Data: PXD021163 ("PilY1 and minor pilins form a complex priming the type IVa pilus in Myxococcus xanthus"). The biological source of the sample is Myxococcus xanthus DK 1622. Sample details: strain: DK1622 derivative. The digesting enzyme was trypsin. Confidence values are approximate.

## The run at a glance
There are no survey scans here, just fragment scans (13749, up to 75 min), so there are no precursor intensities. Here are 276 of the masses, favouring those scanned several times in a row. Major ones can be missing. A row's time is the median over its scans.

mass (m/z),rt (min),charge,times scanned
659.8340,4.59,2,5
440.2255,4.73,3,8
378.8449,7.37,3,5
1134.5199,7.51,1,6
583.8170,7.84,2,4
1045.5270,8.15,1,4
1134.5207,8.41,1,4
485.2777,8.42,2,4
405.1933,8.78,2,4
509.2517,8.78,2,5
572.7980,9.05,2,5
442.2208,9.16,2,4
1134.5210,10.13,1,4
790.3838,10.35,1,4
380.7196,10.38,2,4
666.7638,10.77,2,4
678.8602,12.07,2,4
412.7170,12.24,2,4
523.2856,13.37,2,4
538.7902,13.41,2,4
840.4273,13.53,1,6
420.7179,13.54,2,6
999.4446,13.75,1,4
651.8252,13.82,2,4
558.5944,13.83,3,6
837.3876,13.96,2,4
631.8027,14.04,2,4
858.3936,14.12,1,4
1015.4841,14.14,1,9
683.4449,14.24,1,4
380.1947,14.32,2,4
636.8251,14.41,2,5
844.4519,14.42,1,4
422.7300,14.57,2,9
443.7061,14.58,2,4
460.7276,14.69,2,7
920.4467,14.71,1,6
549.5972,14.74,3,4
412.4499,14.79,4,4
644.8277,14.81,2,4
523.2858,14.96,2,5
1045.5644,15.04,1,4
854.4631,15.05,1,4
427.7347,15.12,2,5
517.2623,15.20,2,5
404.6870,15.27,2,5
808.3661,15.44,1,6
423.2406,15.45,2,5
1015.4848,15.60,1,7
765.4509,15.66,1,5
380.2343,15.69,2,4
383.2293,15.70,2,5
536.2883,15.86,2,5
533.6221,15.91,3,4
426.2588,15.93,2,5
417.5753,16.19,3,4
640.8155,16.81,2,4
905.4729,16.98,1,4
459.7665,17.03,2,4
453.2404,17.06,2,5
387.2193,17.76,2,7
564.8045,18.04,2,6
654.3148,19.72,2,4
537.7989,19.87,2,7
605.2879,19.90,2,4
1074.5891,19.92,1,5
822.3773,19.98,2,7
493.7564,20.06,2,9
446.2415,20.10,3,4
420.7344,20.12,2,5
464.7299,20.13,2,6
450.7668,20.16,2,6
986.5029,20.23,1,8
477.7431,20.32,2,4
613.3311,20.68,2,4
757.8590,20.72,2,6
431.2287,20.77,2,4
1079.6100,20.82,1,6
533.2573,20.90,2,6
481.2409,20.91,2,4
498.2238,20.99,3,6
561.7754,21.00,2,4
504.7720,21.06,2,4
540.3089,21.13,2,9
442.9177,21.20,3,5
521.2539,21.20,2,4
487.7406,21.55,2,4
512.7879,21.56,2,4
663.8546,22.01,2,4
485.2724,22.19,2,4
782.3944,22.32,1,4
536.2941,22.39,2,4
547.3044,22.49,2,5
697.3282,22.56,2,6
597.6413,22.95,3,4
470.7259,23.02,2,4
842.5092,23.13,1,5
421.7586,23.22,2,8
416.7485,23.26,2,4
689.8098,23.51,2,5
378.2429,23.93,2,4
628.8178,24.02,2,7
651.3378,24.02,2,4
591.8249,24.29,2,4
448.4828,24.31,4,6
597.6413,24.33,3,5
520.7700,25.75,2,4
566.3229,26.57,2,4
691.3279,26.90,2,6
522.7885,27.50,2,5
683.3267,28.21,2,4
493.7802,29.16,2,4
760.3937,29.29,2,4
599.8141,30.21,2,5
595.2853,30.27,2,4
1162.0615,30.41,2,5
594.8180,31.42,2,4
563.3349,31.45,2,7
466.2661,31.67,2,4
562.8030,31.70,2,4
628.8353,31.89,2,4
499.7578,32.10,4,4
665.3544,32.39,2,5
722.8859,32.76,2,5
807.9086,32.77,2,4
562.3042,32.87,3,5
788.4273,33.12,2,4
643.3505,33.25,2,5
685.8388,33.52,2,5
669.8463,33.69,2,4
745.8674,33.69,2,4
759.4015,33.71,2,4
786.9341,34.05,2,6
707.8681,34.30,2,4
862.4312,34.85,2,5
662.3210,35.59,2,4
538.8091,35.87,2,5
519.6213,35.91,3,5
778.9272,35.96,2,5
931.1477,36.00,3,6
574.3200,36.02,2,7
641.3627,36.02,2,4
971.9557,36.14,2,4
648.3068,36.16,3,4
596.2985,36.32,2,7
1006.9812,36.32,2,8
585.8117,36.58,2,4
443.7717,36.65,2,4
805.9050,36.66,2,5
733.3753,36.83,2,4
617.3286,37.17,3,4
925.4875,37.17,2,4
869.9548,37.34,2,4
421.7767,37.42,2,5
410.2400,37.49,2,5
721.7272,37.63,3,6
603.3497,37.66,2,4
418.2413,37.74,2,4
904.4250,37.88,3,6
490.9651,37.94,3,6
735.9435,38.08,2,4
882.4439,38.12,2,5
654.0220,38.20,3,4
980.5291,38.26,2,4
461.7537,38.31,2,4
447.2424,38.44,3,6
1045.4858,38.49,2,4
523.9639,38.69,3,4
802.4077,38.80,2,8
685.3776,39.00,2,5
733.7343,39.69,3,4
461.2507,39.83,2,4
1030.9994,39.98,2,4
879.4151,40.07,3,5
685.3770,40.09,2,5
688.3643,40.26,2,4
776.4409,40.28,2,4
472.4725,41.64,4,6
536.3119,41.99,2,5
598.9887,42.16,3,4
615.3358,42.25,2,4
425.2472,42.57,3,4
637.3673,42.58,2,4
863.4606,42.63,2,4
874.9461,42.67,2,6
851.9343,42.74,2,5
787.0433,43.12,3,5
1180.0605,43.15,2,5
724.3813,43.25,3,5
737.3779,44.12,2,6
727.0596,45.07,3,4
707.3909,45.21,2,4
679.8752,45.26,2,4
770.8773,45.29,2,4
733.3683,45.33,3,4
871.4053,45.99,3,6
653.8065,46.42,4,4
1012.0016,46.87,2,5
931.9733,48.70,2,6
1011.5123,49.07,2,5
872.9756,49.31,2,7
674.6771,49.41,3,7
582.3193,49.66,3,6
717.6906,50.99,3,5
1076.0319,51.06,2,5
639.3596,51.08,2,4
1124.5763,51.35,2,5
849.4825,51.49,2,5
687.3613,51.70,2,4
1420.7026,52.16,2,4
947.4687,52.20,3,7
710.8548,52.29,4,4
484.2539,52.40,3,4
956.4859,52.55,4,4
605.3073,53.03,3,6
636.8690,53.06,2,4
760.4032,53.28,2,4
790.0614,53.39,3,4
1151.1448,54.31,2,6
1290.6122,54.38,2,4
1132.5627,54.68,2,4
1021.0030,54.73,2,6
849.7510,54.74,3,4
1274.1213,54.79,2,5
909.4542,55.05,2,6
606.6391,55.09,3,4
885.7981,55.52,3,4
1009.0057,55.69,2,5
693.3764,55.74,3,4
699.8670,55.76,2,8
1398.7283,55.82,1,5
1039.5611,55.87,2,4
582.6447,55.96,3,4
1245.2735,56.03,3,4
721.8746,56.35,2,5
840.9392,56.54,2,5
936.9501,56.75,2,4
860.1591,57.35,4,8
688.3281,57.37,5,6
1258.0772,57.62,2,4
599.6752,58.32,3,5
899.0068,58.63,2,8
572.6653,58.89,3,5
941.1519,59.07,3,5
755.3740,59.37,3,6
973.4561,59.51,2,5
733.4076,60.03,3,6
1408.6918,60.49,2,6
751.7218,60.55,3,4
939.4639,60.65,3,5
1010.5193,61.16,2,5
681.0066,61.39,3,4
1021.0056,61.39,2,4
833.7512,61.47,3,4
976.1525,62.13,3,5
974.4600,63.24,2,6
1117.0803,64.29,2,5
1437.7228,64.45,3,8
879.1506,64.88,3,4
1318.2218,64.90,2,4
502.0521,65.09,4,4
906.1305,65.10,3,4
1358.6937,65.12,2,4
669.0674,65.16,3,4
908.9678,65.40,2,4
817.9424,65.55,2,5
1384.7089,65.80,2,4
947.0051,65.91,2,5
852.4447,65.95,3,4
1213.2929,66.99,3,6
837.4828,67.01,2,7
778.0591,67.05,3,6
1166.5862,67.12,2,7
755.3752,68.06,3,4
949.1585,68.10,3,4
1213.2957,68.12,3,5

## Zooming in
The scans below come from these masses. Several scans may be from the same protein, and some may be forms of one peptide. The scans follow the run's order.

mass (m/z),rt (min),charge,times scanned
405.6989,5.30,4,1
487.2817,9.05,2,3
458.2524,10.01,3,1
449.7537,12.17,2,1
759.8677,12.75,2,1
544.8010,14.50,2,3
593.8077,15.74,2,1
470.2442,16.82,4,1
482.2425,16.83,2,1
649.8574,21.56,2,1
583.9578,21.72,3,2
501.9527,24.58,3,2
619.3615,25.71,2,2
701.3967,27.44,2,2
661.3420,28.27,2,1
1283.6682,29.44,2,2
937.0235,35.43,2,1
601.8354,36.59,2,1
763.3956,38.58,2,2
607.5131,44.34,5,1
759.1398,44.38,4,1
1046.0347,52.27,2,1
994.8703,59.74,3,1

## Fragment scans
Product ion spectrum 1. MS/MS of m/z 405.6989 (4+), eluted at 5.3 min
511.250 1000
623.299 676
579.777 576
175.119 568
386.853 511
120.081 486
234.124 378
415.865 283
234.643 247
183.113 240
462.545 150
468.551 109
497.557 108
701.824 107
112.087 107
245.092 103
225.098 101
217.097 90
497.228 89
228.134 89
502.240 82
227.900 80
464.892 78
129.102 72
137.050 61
Annotated peaks:
  112.087 imm(R-NH3)
  120.081 imm(F)
  175.119 y1
  225.098 internal SH
  228.134 b2
  234.643 y3++
  386.853 y9+++
  415.865 y10+++
  464.892 y11+++
  502.240 y8-H2O++
  511.250 y8++
  579.777 y9++
  623.299 y10++
Interpretation: LNFSHGTHEEHRR
How sure: 98%

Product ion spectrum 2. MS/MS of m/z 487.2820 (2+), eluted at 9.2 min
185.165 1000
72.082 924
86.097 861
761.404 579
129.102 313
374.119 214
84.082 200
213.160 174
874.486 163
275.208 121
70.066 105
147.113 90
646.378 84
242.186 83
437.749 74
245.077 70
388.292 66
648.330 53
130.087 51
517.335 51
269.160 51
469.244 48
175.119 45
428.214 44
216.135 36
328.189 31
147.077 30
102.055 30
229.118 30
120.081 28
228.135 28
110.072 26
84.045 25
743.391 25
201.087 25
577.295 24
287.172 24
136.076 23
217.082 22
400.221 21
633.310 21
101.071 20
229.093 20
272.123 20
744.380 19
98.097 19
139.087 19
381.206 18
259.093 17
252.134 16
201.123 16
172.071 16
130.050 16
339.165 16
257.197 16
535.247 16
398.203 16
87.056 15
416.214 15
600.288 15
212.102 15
Annotated peaks:
  72.082 imm(V)
  84.045 imm(E-H2O)
  84.082 imm(K-NH3)
  86.097 imm(L/I)
  102.055 imm(E)
  129.102 y1-H2O
  130.087 y1-NH3
  147.113 y1
  185.165 a2
  201.123 internal ID-CO
  213.160 b2
  217.082 internal DE-CO
  229.118 internal ID
  242.186 internal LK
  245.077 internal DE
  257.197 y2-H2O
  259.093 internal EE
  275.208 y2
  328.189 b3
  374.119 internal DEE
  381.206 y6++
  388.292 y3
  437.749 y7++
  517.335 y4
  646.378 y5
  743.391 y6-H2O
  744.380 y6-NH3
  761.404 y6
  874.486 y7
Interpretation: VIDEELKK
How sure: 99%

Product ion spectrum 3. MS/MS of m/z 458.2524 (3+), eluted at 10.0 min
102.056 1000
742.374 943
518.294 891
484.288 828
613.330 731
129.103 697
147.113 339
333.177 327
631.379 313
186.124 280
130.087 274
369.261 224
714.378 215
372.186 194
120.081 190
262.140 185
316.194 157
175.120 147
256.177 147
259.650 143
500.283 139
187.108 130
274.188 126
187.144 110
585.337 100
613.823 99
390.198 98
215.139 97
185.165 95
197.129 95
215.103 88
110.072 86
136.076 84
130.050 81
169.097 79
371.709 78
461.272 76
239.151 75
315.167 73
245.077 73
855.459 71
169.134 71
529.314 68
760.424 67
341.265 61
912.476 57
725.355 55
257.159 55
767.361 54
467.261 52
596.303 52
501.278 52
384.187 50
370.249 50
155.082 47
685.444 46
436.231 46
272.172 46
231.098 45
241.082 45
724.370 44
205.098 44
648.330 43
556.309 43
Annotated peaks:
  102.056 imm(E)
  129.103 y1-H2O
  130.087 y1-NH3
  147.113 y1
  186.124 internal GK
  239.151 b2-NH3
  245.077 internal DE
  256.177 b2
  257.159 internal GKA
  259.650 y5++
  262.140 y2
  315.167 y3-H2O
  316.194 y6++
  333.177 y3
  341.265 a3
  369.261 b3
  371.709 y7-H2O++
  372.186 internal GKAD
  436.231 y8-H2O++
  461.272 y4
  467.261 b4-NH3
  484.288 b4
  500.283 y5-H2O
  518.294 y5
  556.309 b10++
  585.337 a5
  596.303 b5-NH3
  613.330 b5
  613.823 b11++
  631.379 y6
  714.378 a6
  724.370 b6-H2O
  742.374 b6
  760.424 y7
  855.459 b7
  912.476 b8
Interpretation: RVIDEEIGKADK
How sure: 99%

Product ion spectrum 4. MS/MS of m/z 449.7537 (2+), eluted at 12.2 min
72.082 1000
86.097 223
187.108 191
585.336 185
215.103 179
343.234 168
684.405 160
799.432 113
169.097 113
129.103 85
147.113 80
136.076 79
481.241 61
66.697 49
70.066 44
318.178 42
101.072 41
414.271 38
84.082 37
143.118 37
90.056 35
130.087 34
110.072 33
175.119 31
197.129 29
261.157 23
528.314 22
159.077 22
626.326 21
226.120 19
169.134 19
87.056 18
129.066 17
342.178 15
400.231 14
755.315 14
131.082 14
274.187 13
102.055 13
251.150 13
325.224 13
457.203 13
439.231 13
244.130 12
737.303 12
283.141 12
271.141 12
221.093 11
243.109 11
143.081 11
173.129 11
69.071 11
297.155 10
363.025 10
Annotated peaks:
  70.066 imm(P)
  72.082 imm(V)
  84.082 imm(K-NH3)
  87.056 imm(N)
  129.103 y1-H2O
  130.087 y1-NH3
  147.113 y1
  169.097 internal AP
  169.134 internal PV-CO
  187.108 a2
  197.129 internal PV
  215.103 b2
  243.109 internal GNA
  271.141 internal VGN
  283.141 internal NAP
  325.224 y3-H2O
  342.178 internal VGNA
  343.234 y3
  414.271 y4
  528.314 y5
  585.336 y6
  684.405 y7
  799.432 y8
Interpretation: VDVGNAPVK
How sure: 99%

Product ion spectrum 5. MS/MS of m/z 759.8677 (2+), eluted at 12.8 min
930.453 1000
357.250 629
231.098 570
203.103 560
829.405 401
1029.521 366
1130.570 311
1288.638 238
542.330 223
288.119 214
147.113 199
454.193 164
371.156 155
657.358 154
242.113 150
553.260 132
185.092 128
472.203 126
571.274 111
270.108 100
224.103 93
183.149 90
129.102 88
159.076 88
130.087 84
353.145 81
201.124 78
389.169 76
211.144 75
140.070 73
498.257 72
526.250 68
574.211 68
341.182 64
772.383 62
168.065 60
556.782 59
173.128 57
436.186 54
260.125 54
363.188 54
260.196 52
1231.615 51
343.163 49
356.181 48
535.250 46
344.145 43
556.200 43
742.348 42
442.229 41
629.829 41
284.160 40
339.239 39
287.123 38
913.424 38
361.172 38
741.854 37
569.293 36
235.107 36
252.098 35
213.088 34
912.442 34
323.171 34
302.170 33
Annotated peaks:
  129.102 y1-H2O
  130.087 y1-NH3
  147.113 y1
  159.076 internal GT
  173.128 internal TV-CO
  183.149 internal PI-CO
  201.124 internal TV
  203.103 a2
  211.144 internal PI
  213.088 b2-H2O
  231.098 b2
  260.125 a3
  260.196 y2
  270.108 b3-H2O
  284.160 internal TTV-H2O
  288.119 b3
  302.170 internal TTV
  339.239 y3-H2O
  357.250 y3
  361.172 a4
  371.156 b4-H2O
  389.169 b4
  472.203 b5-H2O
  542.330 y5
  556.782 y11-H2O++
  571.274 b6-H2O
  657.358 y6
  772.383 y7
  829.405 y8
  912.442 y9-H2O
  913.424 y9-NH3
  930.453 y9
  1029.521 y10
  1130.570 y11
  1231.615 y12
  1288.638 y13
Interpretation: TEGTTVTGDDGQPIK
How sure: 99%

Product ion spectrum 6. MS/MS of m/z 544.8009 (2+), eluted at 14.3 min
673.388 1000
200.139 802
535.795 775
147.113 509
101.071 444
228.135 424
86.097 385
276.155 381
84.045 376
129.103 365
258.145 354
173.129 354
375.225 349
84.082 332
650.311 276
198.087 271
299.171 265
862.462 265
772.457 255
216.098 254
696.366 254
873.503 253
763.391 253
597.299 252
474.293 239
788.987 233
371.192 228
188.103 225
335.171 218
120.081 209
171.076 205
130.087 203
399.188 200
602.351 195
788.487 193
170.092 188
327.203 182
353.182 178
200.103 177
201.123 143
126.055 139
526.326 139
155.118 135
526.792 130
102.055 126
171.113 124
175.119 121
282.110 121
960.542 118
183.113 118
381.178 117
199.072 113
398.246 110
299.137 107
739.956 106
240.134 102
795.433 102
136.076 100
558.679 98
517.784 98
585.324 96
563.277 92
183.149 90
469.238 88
Annotated peaks:
  84.045 imm(E-H2O)
  84.082 imm(K-NH3)
  101.071 a1
  102.055 imm(E)
  129.103 y1-H2O
  130.087 y1-NH3
  147.113 y1
  171.113 internal VA
  173.129 internal TV-CO
  183.113 internal TV-H2O
  188.103 a2
  198.087 b2-H2O
  199.072 b2-NH3
  200.103 internal AQ
  200.139 internal QV-CO
  201.123 internal TV
  216.098 b2
  228.135 internal QV
  258.145 y2-H2O
  276.155 y2
  299.137 b3-H2O
  299.171 internal VAQ
  327.203 internal QVV
  375.225 y3
  399.188 b4-NH3
  469.238 b5-H2O
  474.293 y4
  535.795 precursor-H2O++
  585.324 y5-NH3
  597.299 b6-H2O
  602.351 y5
  673.388 y6
  696.366 b7-H2O
  772.457 y7
  795.433 b8-H2O
  873.503 y8
  960.542 y9
Interpretation: QSTVAQVVEK
How sure: 99%

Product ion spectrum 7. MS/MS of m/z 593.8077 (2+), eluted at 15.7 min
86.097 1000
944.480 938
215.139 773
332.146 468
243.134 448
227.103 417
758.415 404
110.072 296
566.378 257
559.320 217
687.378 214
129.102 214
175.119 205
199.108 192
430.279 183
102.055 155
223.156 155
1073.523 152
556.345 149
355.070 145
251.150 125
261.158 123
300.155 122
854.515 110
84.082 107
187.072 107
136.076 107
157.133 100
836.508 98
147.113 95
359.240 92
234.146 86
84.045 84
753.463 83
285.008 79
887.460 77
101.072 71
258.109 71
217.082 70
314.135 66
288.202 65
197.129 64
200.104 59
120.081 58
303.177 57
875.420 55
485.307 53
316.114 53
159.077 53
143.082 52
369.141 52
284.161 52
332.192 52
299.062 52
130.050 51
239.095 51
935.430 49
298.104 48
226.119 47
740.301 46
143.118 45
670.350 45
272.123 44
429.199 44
Annotated peaks:
  84.045 imm(E-H2O)
  86.097 imm(L/I)
  101.072 imm(Q)
  102.055 imm(E)
  143.082 internal AA
  159.077 internal EG-CO
  175.119 y1
  187.072 internal EG
  200.104 internal AQ
  215.139 a2
  243.134 b2
  258.109 internal QE
  272.123 internal EAA
  288.202 y2
  298.104 internal EGE-H2O
  300.155 b3
  316.114 internal EGE
  359.240 y3
  429.199 b4
  430.279 y4
  559.320 y5
  670.350 y6-NH3
  687.378 y6
  758.415 y7
  887.460 y8
  944.480 y9
  1073.523 y10
Interpretation: LEGEAQEAALR
How sure: 99%

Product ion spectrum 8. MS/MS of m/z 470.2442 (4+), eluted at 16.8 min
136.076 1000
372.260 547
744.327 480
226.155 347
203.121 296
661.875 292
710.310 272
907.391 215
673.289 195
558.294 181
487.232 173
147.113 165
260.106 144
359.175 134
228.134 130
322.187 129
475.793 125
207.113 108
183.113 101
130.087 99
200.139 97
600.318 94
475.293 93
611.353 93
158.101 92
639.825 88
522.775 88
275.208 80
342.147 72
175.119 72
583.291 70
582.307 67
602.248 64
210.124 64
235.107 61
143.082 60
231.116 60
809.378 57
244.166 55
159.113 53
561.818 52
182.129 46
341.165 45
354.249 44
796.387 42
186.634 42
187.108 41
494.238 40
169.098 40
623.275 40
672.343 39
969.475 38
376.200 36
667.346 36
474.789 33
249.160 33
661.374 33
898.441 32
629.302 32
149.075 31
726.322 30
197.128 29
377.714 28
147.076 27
Annotated peaks:
  130.087 y1-NH3
  136.076 imm(Y)
  143.082 internal AA
  147.113 y1
  186.634 y3++
  200.139 a2
  203.121 internal VM-CO
  207.113 internal YA-CO
  210.124 b2-H2O
  226.155 internal PK
  228.134 b2
  231.116 internal VM
  235.107 internal YA
  260.106 internal MQ
  275.208 y2
  341.165 b3-H2O
  342.147 b3-NH3
  354.249 y3-H2O
  359.175 b3
  372.260 y3
  487.232 b4
  522.775 y9++
  558.294 y10++
  582.307 b5-H2O
  583.291 b5-NH3
  600.318 b5
  639.825 y11++
Interpretation: QVMQIYAATNRDDPKK
How sure: 99%

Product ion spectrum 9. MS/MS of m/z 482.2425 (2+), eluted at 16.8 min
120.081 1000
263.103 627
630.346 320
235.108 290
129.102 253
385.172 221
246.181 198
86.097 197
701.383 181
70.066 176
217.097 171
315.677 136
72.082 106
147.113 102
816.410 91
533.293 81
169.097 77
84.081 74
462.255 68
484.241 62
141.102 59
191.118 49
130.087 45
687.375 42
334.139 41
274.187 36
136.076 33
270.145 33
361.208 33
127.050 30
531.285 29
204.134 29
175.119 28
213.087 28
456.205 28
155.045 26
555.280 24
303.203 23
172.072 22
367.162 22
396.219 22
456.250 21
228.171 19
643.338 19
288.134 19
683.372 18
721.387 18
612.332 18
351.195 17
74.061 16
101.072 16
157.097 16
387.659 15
Annotated peaks:
  70.066 imm(P)
  72.082 imm(V)
  74.061 imm(T)
  84.081 imm(K-NH3)
  120.081 imm(F)
  129.102 y1-H2O
  130.087 y1-NH3
  141.102 internal AP-CO
  147.113 y1
  169.097 internal AP
  228.171 y2-H2O
  235.108 a2
  246.181 y2
  263.103 b2
  270.145 internal PAT
  315.677 y6++
  334.139 b3
  351.195 y7++
  361.208 y3
  385.172 internal PATD
  462.255 y4
  484.241 internal PATDV
  533.293 y5
  612.332 y6-H2O
  630.346 y6
  683.372 y7-H2O
  701.383 y7
  816.410 y8
Interpretation: FDAPATDVK
How sure: 99%

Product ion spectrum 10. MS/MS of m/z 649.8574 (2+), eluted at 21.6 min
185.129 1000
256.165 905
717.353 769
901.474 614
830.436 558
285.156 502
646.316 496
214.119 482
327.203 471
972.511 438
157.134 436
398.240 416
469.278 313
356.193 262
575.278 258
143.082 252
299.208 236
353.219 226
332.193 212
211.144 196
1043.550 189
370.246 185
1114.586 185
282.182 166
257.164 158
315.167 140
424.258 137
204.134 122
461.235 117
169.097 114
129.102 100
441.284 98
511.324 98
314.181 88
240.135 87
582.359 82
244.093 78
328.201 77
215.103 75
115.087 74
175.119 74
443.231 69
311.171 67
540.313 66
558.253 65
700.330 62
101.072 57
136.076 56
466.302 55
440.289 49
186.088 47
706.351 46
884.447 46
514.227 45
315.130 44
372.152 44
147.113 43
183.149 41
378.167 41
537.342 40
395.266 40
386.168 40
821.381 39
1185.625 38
Annotated peaks:
  101.072 imm(Q)
  115.087 internal AA-CO
  129.102 y1-H2O
  143.082 internal AA
  147.113 y1
  157.134 a2
  185.129 b2
  186.088 internal AN
  204.134 y2
  214.119 internal AAA
  244.093 internal NE
  256.165 b3
  285.156 internal AAAA
  299.208 a4
  314.181 y3-H2O
  315.130 internal ANE
  315.167 y3-NH3
  327.203 b4
  332.193 y3
  370.246 a5
  372.152 internal NEQ
  386.168 internal AANE
  398.240 b5
  441.284 a6
  461.235 y4
  469.278 b6
  558.253 y5-NH3
  575.278 y5
  582.359 b7
  646.316 y6
  700.330 y7-NH3
  717.353 y7
  830.436 y8
  884.447 y9-NH3
  901.474 y9
  972.511 y10
  1043.550 y11
  1114.586 y12
  1185.625 y13
Interpretation: LAAAAALAANEQGK
How sure: 99%

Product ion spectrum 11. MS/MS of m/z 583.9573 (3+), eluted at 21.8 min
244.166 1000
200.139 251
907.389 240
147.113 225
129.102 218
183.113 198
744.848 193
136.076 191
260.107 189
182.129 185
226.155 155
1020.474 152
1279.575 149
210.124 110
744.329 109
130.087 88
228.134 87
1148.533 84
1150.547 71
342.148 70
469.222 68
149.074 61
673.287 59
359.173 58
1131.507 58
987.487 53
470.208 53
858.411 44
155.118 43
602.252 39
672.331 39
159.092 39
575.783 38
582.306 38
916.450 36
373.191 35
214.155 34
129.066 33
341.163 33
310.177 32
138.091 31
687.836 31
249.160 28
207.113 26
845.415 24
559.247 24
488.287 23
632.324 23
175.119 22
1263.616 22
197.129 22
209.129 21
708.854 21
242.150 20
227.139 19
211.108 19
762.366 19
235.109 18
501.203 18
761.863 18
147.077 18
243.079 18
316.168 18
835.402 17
Against scan 8, the neutral mass is about 128.10 Da lighter. The peaks in common include scan 8's b2, b3 and y1. Shifted by that mass, divided by the ion's charge: scan 8's y3 to 244.166 (y2 here), y11++ to 575.783 (y10++ here).
Annotated peaks:
  129.102 y1-H2O
  130.087 y1-NH3
  136.076 imm(Y)
  147.113 y1
  200.139 a2
  207.113 internal YA-CO
  210.124 b2-H2O
  211.108 b2-NH3
  214.155 internal QI-CO
  226.155 y2-H2O
  227.139 y2-NH3
  228.134 b2
  235.109 internal YA
  242.150 internal QI
  244.166 y2
  260.107 internal MQ
  341.163 b3-H2O
  342.148 b3-NH3
  359.173 b3
  373.191 internal MQI
  469.222 b4-H2O
  470.208 b4-NH3
  501.203 internal NRDD
  575.783 y10++
  582.306 b5-H2O
  632.324 y11++
  687.836 b12-NH3++
  744.848 b13-H2O++
  761.863 y13++
  762.366 y13++ isotope
  845.415 y7
  916.450 y8
  987.487 y9
  1150.547 y10
  1263.616 y11
Interpretation: QVMQIYAATNRDDPK
How sure: 99%

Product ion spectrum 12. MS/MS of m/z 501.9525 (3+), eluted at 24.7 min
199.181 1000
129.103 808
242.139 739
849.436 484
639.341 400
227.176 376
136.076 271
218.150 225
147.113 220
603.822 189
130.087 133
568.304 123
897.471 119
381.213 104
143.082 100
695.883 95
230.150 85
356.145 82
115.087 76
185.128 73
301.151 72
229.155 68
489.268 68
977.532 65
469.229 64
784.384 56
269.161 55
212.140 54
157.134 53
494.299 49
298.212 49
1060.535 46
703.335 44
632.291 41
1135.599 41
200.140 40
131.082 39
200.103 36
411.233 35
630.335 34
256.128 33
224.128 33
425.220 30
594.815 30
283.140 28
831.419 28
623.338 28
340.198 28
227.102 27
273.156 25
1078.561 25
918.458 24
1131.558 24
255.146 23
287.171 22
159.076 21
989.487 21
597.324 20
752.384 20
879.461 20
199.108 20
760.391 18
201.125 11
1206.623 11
Annotated peaks:
  115.087 internal AA-CO
  129.103 y1-H2O
  130.087 y1-NH3
  131.082 internal GT-CO
  136.076 imm(Y)
  143.082 internal AA
  147.113 y1
  157.134 internal LA-CO
  159.076 internal GT
  185.128 internal LA
  199.108 internal PE-CO
  199.181 a2
  200.103 internal AAG
  200.140 y2-H2O
  201.125 y2-NH3
  212.140 internal TK-H2O
  218.150 y2
  227.102 internal PE
  227.176 b2
  230.150 internal TK
  269.161 internal GTK-H2O
  287.171 internal GTK
  298.212 b3
  301.151 internal AAGT
  356.145 internal PEE
  381.213 y3
  425.220 y7++
  469.229 internal PEEL
  489.268 y8++
  494.299 y4
  568.304 y10++
  594.815 y11-H2O++
  603.822 y11++
  623.338 y5
  630.335 y12-H2O++
  632.291 internal PEELY
  639.341 y12++
  695.883 y13++
  703.335 internal PEELYA
  752.384 y6
  831.419 y7-H2O
  849.436 y7
  977.532 y8
  1135.599 y10
Interpretation: LLAAGTKPEELYAK
How sure: 99%

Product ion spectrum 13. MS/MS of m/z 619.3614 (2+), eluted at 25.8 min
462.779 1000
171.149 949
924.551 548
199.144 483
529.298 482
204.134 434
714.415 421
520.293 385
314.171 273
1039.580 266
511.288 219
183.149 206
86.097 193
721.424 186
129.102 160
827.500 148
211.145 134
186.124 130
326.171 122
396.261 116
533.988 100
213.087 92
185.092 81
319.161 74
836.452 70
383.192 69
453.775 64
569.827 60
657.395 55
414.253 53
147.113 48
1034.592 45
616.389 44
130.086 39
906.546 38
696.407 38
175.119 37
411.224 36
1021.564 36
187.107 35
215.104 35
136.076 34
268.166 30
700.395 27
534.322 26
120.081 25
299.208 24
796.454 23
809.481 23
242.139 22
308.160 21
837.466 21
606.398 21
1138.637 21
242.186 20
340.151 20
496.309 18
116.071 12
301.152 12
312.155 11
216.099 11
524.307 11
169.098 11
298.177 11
Annotated peaks:
  86.097 imm(L/I)
  129.102 y1-H2O
  130.086 y1-NH3
  147.113 y1
  171.149 a2
  183.149 internal PL-CO
  185.092 internal DP-CO
  186.124 y2-H2O
  187.107 y2-NH3
  199.144 b2
  204.134 y2
  211.145 internal PL
  213.087 internal DP
  215.104 internal VD
  268.166 internal PLG
  299.208 internal LGK
  301.152 y3-H2O
  312.155 internal VDP
  314.171 b3
  319.161 y3
  326.171 internal DPL
  383.192 internal DPLG
  396.261 internal PLGK
  411.224 b4
  414.253 y8++
  453.775 y9-H2O++
  462.779 y9++
  496.309 a5
  511.288 y5-H2O
  520.293 y10++
  524.307 b5
  529.298 y5
  569.827 y11++
  606.398 internal PLGKPL
  657.395 y6
  696.407 y7-H2O
  714.415 y7
  809.481 y8-H2O
  827.500 y8
  906.546 y9-H2O
  924.551 y9
  1021.564 y10-H2O
  1034.592 b10
  1039.580 y10
  1138.637 y11
Interpretation: VVDPLGKPLDGK
How sure: 99%

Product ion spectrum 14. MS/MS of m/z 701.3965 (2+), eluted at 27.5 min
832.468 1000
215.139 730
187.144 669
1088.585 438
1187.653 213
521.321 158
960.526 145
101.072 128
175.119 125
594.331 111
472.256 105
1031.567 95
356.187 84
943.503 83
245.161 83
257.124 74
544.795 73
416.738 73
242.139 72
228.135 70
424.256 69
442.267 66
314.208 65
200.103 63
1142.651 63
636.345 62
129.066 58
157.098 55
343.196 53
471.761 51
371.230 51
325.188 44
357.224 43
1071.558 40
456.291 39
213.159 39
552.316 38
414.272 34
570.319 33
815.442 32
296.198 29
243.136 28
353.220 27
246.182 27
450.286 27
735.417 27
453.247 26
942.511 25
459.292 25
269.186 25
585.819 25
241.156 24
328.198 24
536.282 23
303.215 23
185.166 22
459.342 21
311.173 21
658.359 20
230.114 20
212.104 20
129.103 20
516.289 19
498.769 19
Annotated peaks:
  101.072 imm(Q)
  129.066 internal GA
  129.103 internal VG-CO
  157.098 internal VG
  175.119 y1
  185.166 internal LV-CO
  187.144 a2
  200.103 internal AQ
  213.159 internal LV
  215.139 b2
  228.135 internal VGA
  257.124 internal GAQ
  296.198 b3-H2O
  303.215 y2
  314.208 b3
  325.188 internal QPV
  353.220 b4-H2O
  371.230 b4
  414.272 a5
  416.738 y7++
  424.256 b5-H2O
  442.267 b5
  450.286 y3
  471.761 y8-H2O++
  472.256 y8-NH3++
  516.289 y9++
  521.321 y4
  536.282 y10-NH3++
  544.795 y10++
  552.316 b6-H2O
  570.319 b6
  585.819 y11-NH3++
  594.331 y11++
  636.345 y5
  658.359 internal PVDAFK
  735.417 y6
  815.442 y7-NH3
  832.468 y7
  942.511 y8-H2O
  943.503 y8-NH3
  960.526 y8
  1031.567 y9
  1071.558 y10-NH3
  1088.585 y10
  1187.653 y11
Interpretation: TLVGAQPVDAFKR
How sure: 99%

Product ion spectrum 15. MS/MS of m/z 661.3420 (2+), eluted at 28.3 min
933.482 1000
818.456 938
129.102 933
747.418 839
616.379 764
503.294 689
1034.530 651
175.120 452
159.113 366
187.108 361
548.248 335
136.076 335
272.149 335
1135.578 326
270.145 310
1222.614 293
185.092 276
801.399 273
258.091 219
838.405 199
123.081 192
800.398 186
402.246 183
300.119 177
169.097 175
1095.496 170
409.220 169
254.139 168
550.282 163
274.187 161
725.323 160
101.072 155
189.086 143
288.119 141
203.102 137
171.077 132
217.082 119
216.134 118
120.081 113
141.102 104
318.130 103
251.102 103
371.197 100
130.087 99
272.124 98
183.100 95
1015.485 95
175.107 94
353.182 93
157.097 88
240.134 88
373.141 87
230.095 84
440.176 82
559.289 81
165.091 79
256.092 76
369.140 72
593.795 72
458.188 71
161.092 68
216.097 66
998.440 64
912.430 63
Annotated peaks:
  101.072 imm(Q)
  159.113 a2
  161.092 internal ST-CO
  169.097 b2-H2O
  171.077 internal ST-H2O
  175.107 internal TT-CO
  175.120 y1
  185.092 internal TT-H2O
  187.108 b2
  189.086 internal ST
  203.102 internal TT
  217.082 internal TD
  270.145 b3-H2O
  274.187 y2
  288.119 internal TDA
  300.119 internal TTD-H2O
  318.130 internal TTD
  402.246 y3
  503.294 y4
  559.289 y10-H2O++
  616.379 y5
  747.418 y6
  818.456 y7
  933.482 y8
  1034.530 y9
  1135.578 y10
  1222.614 y11
Interpretation: VSTTDAMLTQVR
How sure: 99%

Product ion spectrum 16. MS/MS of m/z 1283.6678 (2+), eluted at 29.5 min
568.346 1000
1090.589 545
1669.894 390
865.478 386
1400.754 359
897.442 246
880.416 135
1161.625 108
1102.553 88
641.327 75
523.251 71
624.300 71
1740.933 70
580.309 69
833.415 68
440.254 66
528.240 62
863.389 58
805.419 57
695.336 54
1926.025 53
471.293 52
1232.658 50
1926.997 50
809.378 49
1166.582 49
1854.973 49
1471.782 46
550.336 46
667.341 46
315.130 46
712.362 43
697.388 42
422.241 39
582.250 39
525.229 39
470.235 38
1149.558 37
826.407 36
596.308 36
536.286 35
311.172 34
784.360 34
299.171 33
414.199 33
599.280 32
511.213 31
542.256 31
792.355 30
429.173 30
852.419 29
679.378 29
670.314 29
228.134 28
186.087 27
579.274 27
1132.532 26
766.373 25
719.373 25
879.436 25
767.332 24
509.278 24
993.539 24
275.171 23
Annotated peaks:
  186.087 internal NA
  228.134 b2
  275.171 y2
  299.171 b3
  311.172 internal APAA
  315.130 internal NAE
  414.199 internal AENV
  422.241 internal PPVQ
  429.173 internal NAEN
  471.293 y4
  523.251 internal PGAPAE
  525.229 b5-NH3
  542.256 b5
  568.346 y5
  624.300 b6-NH3
  641.327 b6
  679.378 y6-H2O
  695.336 b7-NH3
  697.388 y6
  712.362 b7
  809.378 b8-NH3
  826.407 b8
  865.478 y8
  879.436 b9-H2O
  880.416 b9-NH3
  897.442 b9
  993.539 y10
  1090.589 y11
  1149.558 b12-NH3
  1161.625 y12
  1166.582 b12
  1232.658 y13
  1400.754 y15
  1471.782 y16
  1669.894 y18
  1740.933 y19
  1854.973 y20
  1926.025 y21
Interpretation: LNAENVANAPTAPAAAPGAPAEPPVQK
How sure: 99%

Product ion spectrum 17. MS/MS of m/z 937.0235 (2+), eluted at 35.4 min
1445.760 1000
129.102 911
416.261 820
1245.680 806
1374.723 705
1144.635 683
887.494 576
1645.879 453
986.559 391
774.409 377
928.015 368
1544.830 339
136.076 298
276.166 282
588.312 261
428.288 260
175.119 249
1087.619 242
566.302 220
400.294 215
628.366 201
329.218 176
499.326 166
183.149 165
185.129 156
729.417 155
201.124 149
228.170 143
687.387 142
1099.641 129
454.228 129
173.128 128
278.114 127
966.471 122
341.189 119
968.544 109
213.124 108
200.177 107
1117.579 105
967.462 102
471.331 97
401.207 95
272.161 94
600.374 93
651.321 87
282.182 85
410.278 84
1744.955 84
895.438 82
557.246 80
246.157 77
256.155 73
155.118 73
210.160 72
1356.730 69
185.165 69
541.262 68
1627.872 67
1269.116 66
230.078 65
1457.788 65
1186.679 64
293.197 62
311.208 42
Annotated peaks:
  173.128 internal VT-CO
  175.119 y1
  185.129 internal IA
  200.177 a2
  201.124 internal VT
  210.160 b2-H2O
  228.170 b2
  230.078 internal GDG
  246.157 y2
  272.161 internal TVA
  311.208 b3-H2O
  329.218 b3
  400.294 a4
  401.207 internal TVAE
  410.278 b4-H2O
  416.261 y4
  428.288 b4
  471.331 a5
  499.326 b5
  588.312 y6
  600.374 a6
  628.366 b6
  687.387 y7
  729.417 b7
  774.409 y8
  887.494 b9
  928.015 precursor-H2O++
  968.544 b10-H2O
  986.559 b10
  1087.619 y11
  1099.641 b11
  1144.635 y12
  1186.679 b12
  1245.680 y13
  1356.730 y14-H2O
  1374.723 y14
  1445.760 y15
  1457.788 b15
  1544.830 y16
  1627.872 b17
  1645.879 y17
  1744.955 y18
Interpretation: KVTVAETGTVLSVGDGIAR
How sure: 99%

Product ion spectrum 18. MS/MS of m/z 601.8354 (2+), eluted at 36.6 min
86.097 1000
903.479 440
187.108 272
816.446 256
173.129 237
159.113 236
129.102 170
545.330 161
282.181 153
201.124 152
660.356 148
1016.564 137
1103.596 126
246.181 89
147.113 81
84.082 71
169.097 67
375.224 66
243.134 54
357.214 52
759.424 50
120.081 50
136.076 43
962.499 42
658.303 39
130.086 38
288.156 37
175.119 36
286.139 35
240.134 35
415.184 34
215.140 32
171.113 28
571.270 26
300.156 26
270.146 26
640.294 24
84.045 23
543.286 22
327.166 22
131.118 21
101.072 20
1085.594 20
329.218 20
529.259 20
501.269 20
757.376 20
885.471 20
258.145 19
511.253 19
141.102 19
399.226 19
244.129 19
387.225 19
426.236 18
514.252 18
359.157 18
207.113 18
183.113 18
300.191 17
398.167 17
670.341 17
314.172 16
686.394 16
Annotated peaks:
  84.045 imm(E-H2O)
  84.082 imm(K-NH3)
  86.097 imm(L/I)
  129.102 y1-H2O
  130.086 y1-NH3
  147.113 y1
  159.113 a2
  169.097 b2-H2O
  171.113 internal GL
  173.129 internal SL-CO
  183.113 internal SL-H2O
  187.108 b2
  201.124 internal SL
  215.140 internal LE-CO
  240.134 internal LSG-H2O
  243.134 internal LE
  244.129 internal SGV
  246.181 y2
  258.145 internal LSG
  270.146 internal SLS-H2O
  282.181 b3-H2O
  286.139 internal DGL
  288.156 internal SLS
  300.156 internal GLE
  300.191 b3
  357.214 y3-H2O
  359.157 internal SGVD
  375.224 y3
  387.225 b4
  399.226 internal GLEV
  415.184 internal DGLE
  426.236 b5-H2O
  545.330 y5
  660.356 y6
  759.424 y7
  816.446 y8
  885.471 y9-H2O
  903.479 y9
  1016.564 y10
  1085.594 y11-H2O
  1103.596 y11
Interpretation: VSLSGVDGLEVK
How sure: 99%

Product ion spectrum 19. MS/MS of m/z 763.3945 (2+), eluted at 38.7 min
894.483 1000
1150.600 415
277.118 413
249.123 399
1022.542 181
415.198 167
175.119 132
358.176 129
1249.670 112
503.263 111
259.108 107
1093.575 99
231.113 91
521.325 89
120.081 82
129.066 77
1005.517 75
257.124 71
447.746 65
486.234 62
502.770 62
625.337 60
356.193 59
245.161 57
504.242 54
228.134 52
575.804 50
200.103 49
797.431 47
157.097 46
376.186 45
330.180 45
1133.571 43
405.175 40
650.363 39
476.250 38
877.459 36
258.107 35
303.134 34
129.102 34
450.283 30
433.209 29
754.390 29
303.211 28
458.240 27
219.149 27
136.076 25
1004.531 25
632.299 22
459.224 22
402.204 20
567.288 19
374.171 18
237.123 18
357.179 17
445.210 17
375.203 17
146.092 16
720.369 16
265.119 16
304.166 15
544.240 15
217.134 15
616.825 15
Annotated peaks:
  120.081 imm(F)
  129.066 internal GA
  129.102 internal VG-CO
  157.097 internal VG
  175.119 y1
  200.103 internal AQ
  228.134 internal VGA
  249.123 a2
  257.124 internal GAQ
  259.108 b2-H2O
  277.118 b2
  303.211 y2
  304.166 internal FVG
  356.193 internal VGAQ
  358.176 b3-H2O
  374.171 internal PFE
  375.203 internal FVGA
  376.186 b3
  415.198 b4-H2O
  433.209 b4
  445.210 internal PFEA
  447.746 y7++
  450.283 y3
  476.250 a5
  486.234 b5-H2O
  502.770 y8-H2O++
  503.263 y8-NH3++
  504.242 b5
  521.325 y4
  567.288 y10-NH3++
  575.804 y10++
  616.825 y11-NH3++
  625.337 y11++
  632.299 b6
  650.363 y5
  720.369 internal PFEAFK
  754.390 precursor-H2O++
  797.431 y6
  877.459 y7-NH3
  894.483 y7
  1004.531 y8-H2O
  1005.517 y8-NH3
  1022.542 y8
  1093.575 y9
  1133.571 y10-NH3
  1150.600 y10
  1249.670 y11
Interpretation: EFVGAQPFEAFKR
How sure: 99%

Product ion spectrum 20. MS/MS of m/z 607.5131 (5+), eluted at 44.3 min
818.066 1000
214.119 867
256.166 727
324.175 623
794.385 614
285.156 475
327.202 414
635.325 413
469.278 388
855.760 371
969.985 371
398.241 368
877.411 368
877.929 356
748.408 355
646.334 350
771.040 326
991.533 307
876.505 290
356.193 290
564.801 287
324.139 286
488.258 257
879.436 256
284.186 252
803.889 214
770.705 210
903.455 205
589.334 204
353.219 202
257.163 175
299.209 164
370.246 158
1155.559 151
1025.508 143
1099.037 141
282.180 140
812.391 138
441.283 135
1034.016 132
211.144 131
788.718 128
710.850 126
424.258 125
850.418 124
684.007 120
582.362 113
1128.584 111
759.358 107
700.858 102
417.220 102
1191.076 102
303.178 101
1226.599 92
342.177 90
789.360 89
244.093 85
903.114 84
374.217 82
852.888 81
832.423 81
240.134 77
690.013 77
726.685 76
Compared with scan 10, this peptide measures about 1734.83 Da heavier. Recurring here: that scan's b3, b4, b5, b6 and b7.
Annotated peaks:
  214.119 internal AAA
  244.093 internal NE
  256.166 b3
  285.156 internal AAAA
  299.209 a4
  303.178 y2
  327.202 b4
  370.246 a5
  398.241 b5
  417.220 y3
  441.283 a6
  469.278 b6
  488.258 y4
  564.801 y9++
  582.362 b7
  635.325 y5
  646.334 y10++
  710.850 y11++
  748.408 y6
  770.705 y18+++
  771.040 y18+++ isotope
  794.385 y19+++
  803.889 y12++
  818.066 y20+++
  855.760 y21+++
  876.505 y7
  879.436 y22+++
  903.114 y23+++
  903.455 y23+++ isotope
  969.985 y15++
  991.533 y8
  1025.508 y16-NH3++
  1034.016 y16++
  1128.584 y9
  1155.559 y18++
  1191.076 y19++
  1226.599 y20++
Interpretation: LAAAAALAANEQGKFWEYHDKLFANQR
How sure: 99%

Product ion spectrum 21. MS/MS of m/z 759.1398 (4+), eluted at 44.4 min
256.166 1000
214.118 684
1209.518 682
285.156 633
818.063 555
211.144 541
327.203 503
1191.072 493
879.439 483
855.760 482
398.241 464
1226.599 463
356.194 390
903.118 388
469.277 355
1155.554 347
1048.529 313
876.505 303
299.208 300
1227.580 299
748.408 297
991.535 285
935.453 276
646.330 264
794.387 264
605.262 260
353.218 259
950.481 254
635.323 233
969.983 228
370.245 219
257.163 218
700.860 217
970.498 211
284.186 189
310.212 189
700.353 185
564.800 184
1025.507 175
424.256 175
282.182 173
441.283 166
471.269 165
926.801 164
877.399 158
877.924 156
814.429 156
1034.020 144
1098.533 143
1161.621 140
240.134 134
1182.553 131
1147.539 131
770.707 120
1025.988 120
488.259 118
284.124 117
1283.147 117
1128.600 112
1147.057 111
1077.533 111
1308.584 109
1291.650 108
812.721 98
The same neutral mass as scan 20, at another charge and at about the same time. Shared peaks include scan 20's y18+++, y19++, y19+++, y20++, y20+++, y21+++, y22+++ and y23+++.
Annotated peaks:
  214.118 internal AAA
  256.166 b3
  285.156 internal AAAA
  299.208 a4
  327.203 b4
  370.245 a5
  398.241 b5
  441.283 a6
  469.277 b6
  488.259 y4
  564.800 y9++
  635.323 y5
  646.330 y10++
  748.408 y6
  770.707 y18+++
  794.387 y19+++
  818.063 y20+++
  855.760 y21+++
  876.505 y7
  879.439 y22+++
  903.118 y23+++
  926.801 y24+++
  950.481 y25+++
  969.983 y15++
  991.535 y8
  1025.507 y16-NH3++
  1034.020 y16++
  1098.533 y17++
  1128.600 y9
  1147.057 y18-NH3++
  1155.554 y18++
  1182.553 y19-NH3++
  1191.072 y19++
  1226.599 y20++
  1283.147 y21++
  1291.650 y10
Interpretation: LAAAAALAANEQGKFWEYHDKLFANQR
How sure: 99%

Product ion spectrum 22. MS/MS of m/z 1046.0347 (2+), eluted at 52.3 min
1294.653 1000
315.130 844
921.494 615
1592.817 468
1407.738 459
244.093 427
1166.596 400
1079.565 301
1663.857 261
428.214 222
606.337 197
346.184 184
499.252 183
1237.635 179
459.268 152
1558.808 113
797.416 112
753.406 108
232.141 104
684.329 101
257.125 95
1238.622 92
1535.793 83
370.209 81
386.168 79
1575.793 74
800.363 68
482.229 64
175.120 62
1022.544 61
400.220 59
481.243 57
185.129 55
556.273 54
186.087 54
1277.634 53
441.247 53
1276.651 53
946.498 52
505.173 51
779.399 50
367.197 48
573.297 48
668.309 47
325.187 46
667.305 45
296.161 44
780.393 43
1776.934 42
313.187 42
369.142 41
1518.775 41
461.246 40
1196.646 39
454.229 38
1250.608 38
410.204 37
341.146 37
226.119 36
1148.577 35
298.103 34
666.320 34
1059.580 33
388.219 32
Annotated peaks:
  175.120 y1
  185.129 internal AL
  186.087 internal GQ
  232.141 y2
  244.093 b2
  257.125 internal AGQ
  298.103 b3-NH3
  313.187 internal QAL
  315.130 b3
  346.184 y3
  370.209 internal LAGQ
  400.220 a4
  410.204 b4-H2O
  428.214 b4
  459.268 y4
  481.243 b5-H2O
  482.229 b5-NH3
  499.252 b5
  556.273 b6
  606.337 y5
  666.320 b7-H2O
  667.305 b7-NH3
  684.329 b7
  753.406 y6
  779.399 b8-H2O
  780.393 b8-NH3
  797.416 b8
  921.494 y8
  1022.544 y9
  1079.565 y10
  1148.577 y11-H2O
  1166.596 y11
  1237.635 y12
  1250.608 b14-NH3
  1276.651 y13-H2O
  1277.634 y13-NH3
  1294.653 y13
  1407.738 y14
  1518.775 y15-NH3
  1535.793 y15
  1575.793 y16-NH3
  1592.817 y16
  1663.857 y17
  1776.934 y18
Interpretation: DQALAGQLGASGTPAFFINGR
How sure: 99%

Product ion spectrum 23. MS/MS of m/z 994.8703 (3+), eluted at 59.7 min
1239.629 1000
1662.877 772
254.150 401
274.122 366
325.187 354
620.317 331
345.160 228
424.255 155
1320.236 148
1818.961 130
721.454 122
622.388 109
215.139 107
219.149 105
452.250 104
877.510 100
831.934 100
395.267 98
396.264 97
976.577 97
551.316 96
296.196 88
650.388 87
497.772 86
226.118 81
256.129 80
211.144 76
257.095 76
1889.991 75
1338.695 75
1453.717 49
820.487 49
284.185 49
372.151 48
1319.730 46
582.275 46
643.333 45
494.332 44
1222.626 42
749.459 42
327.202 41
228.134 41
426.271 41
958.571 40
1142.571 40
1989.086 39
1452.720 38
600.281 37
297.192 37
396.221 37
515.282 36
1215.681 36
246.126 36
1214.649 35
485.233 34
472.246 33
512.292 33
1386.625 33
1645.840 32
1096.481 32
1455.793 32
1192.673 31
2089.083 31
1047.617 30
Annotated peaks:
  211.144 internal PL
  226.118 internal APG
  228.134 internal LN
  246.126 a2
  254.150 internal GVP
  256.129 internal PGT
  274.122 b2
  296.196 internal PVV
  325.187 internal PLN
  327.202 internal LNV
  345.160 b3
  395.267 internal PVVV
  424.255 internal VPLN
  452.250 internal PGTPV
  494.332 internal PVVVV
  512.292 y4
  551.316 internal PGTPVV
  582.275 b6-H2O
  600.281 b6
  620.317 y11++
  643.333 y5
  831.934 y15++
  1142.571 y10
  1239.629 y11
  1319.730 y26++
  1338.695 y12
  1452.720 y13
  1453.717 y13 isotope
  1645.840 y15-NH3
  1662.877 y15
  1818.961 y17
  1889.991 y18
  1989.086 y19
Interpretation: LC(cam)APGTPVVVVAGVPLNVPGNTNLMSIHR
How sure: 90%

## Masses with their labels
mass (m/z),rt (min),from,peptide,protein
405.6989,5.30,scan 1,LNFSHGTHEEHRR,pyk
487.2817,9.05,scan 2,VIDEELKK,DSBA-like thioredoxin domain protein (Q1D7G6)
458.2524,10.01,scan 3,RVIDEEIGKADK,DSBA-like thioredoxin domain protein (Q1D7G6)
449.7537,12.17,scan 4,VDVGNAPVK,DSBA-like thioredoxin domain protein (Q1D7G6)
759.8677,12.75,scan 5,TEGTTVTGDDGQPIK,Lipoprotein (Q1DA26)
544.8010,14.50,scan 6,QSTVAQVVEK,atpA
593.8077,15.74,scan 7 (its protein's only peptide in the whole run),LEGEAQEAALR,Metal transporter (Q1D6S9) (rests on one peptide)
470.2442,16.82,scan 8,QVMQIYAATNRDDPKK,atpA
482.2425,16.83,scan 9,FDAPATDVK,Lipoprotein (Q1DA26)
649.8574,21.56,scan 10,LAAAAALAANEQGK,DSBA-like thioredoxin domain protein (Q1D7G6)
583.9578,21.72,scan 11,QVMQIYAATNRDDPK,atpA
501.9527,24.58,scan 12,LLAAGTKPEELYAK,DSBA-like thioredoxin domain protein (Q1D7G6)
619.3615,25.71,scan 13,VVDPLGKPLDGK,atpA
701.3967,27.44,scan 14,TLVGAQPVDAFKR,DSBA-like thioredoxin domain protein (Q1D7G6)
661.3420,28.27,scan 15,VSTTDAMLTQVR,pyk
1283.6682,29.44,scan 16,LNAENVANAPTAPAAAPGAPAEPPVQK,DSBA-like thioredoxin domain protein (Q1D7G6)
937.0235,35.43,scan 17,KVTVAETGTVLSVGDGIAR,atpA
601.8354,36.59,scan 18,VSLSGVDGLEVK,Lipoprotein (Q1DA26)
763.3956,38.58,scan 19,EFVGAQPFEAFKR,DSBA-like thioredoxin domain protein (Q1D7G6)
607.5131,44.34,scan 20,LAAAAALAANEQGKFWEYHDKLFANQR,DSBA-like thioredoxin domain protein (Q1D7G6)
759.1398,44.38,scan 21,LAAAAALAANEQGKFWEYHDKLFANQR,DSBA-like thioredoxin domain protein (Q1D7G6)
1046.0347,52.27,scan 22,DQALAGQLGASGTPAFFINGR,DSBA-like thioredoxin domain protein (Q1D7G6)
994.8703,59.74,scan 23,LC(cam)APGTPVVVVAGVPLNVPGNTNLMSIHR,pyk

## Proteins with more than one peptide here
- Scans 1, 15 and 23: 3 peptides of Pyruvate kinase (pyk, Q1D6L5). These scans cover residues 33-45, 418-429 and 437-465 of its 466 residues.
- Scans 2, 3, 4, 10, 12, 14, 16, 19, 20, 21 and 22: 10 peptides of DSBA-like thioredoxin domain protein (MXAN_3206, Q1D7G6). These scans cover residues 79-99, 310-383, 438-464 and 522-542 of its 551 residues.
- Scans 5, 9 and 18: 3 peptides of Lipoprotein (MXAN_2276, Q1DA26). These scans cover residues 61-81 and 144-158 of its 166 residues.
- Scans 6, 8, 11, 13 and 17: 5 peptides of ATP synthase subunit alpha (atpA, Q1CWT2). These scans cover residues 22-40, 107-118, 202-211 and 433-448 of its 515 residues.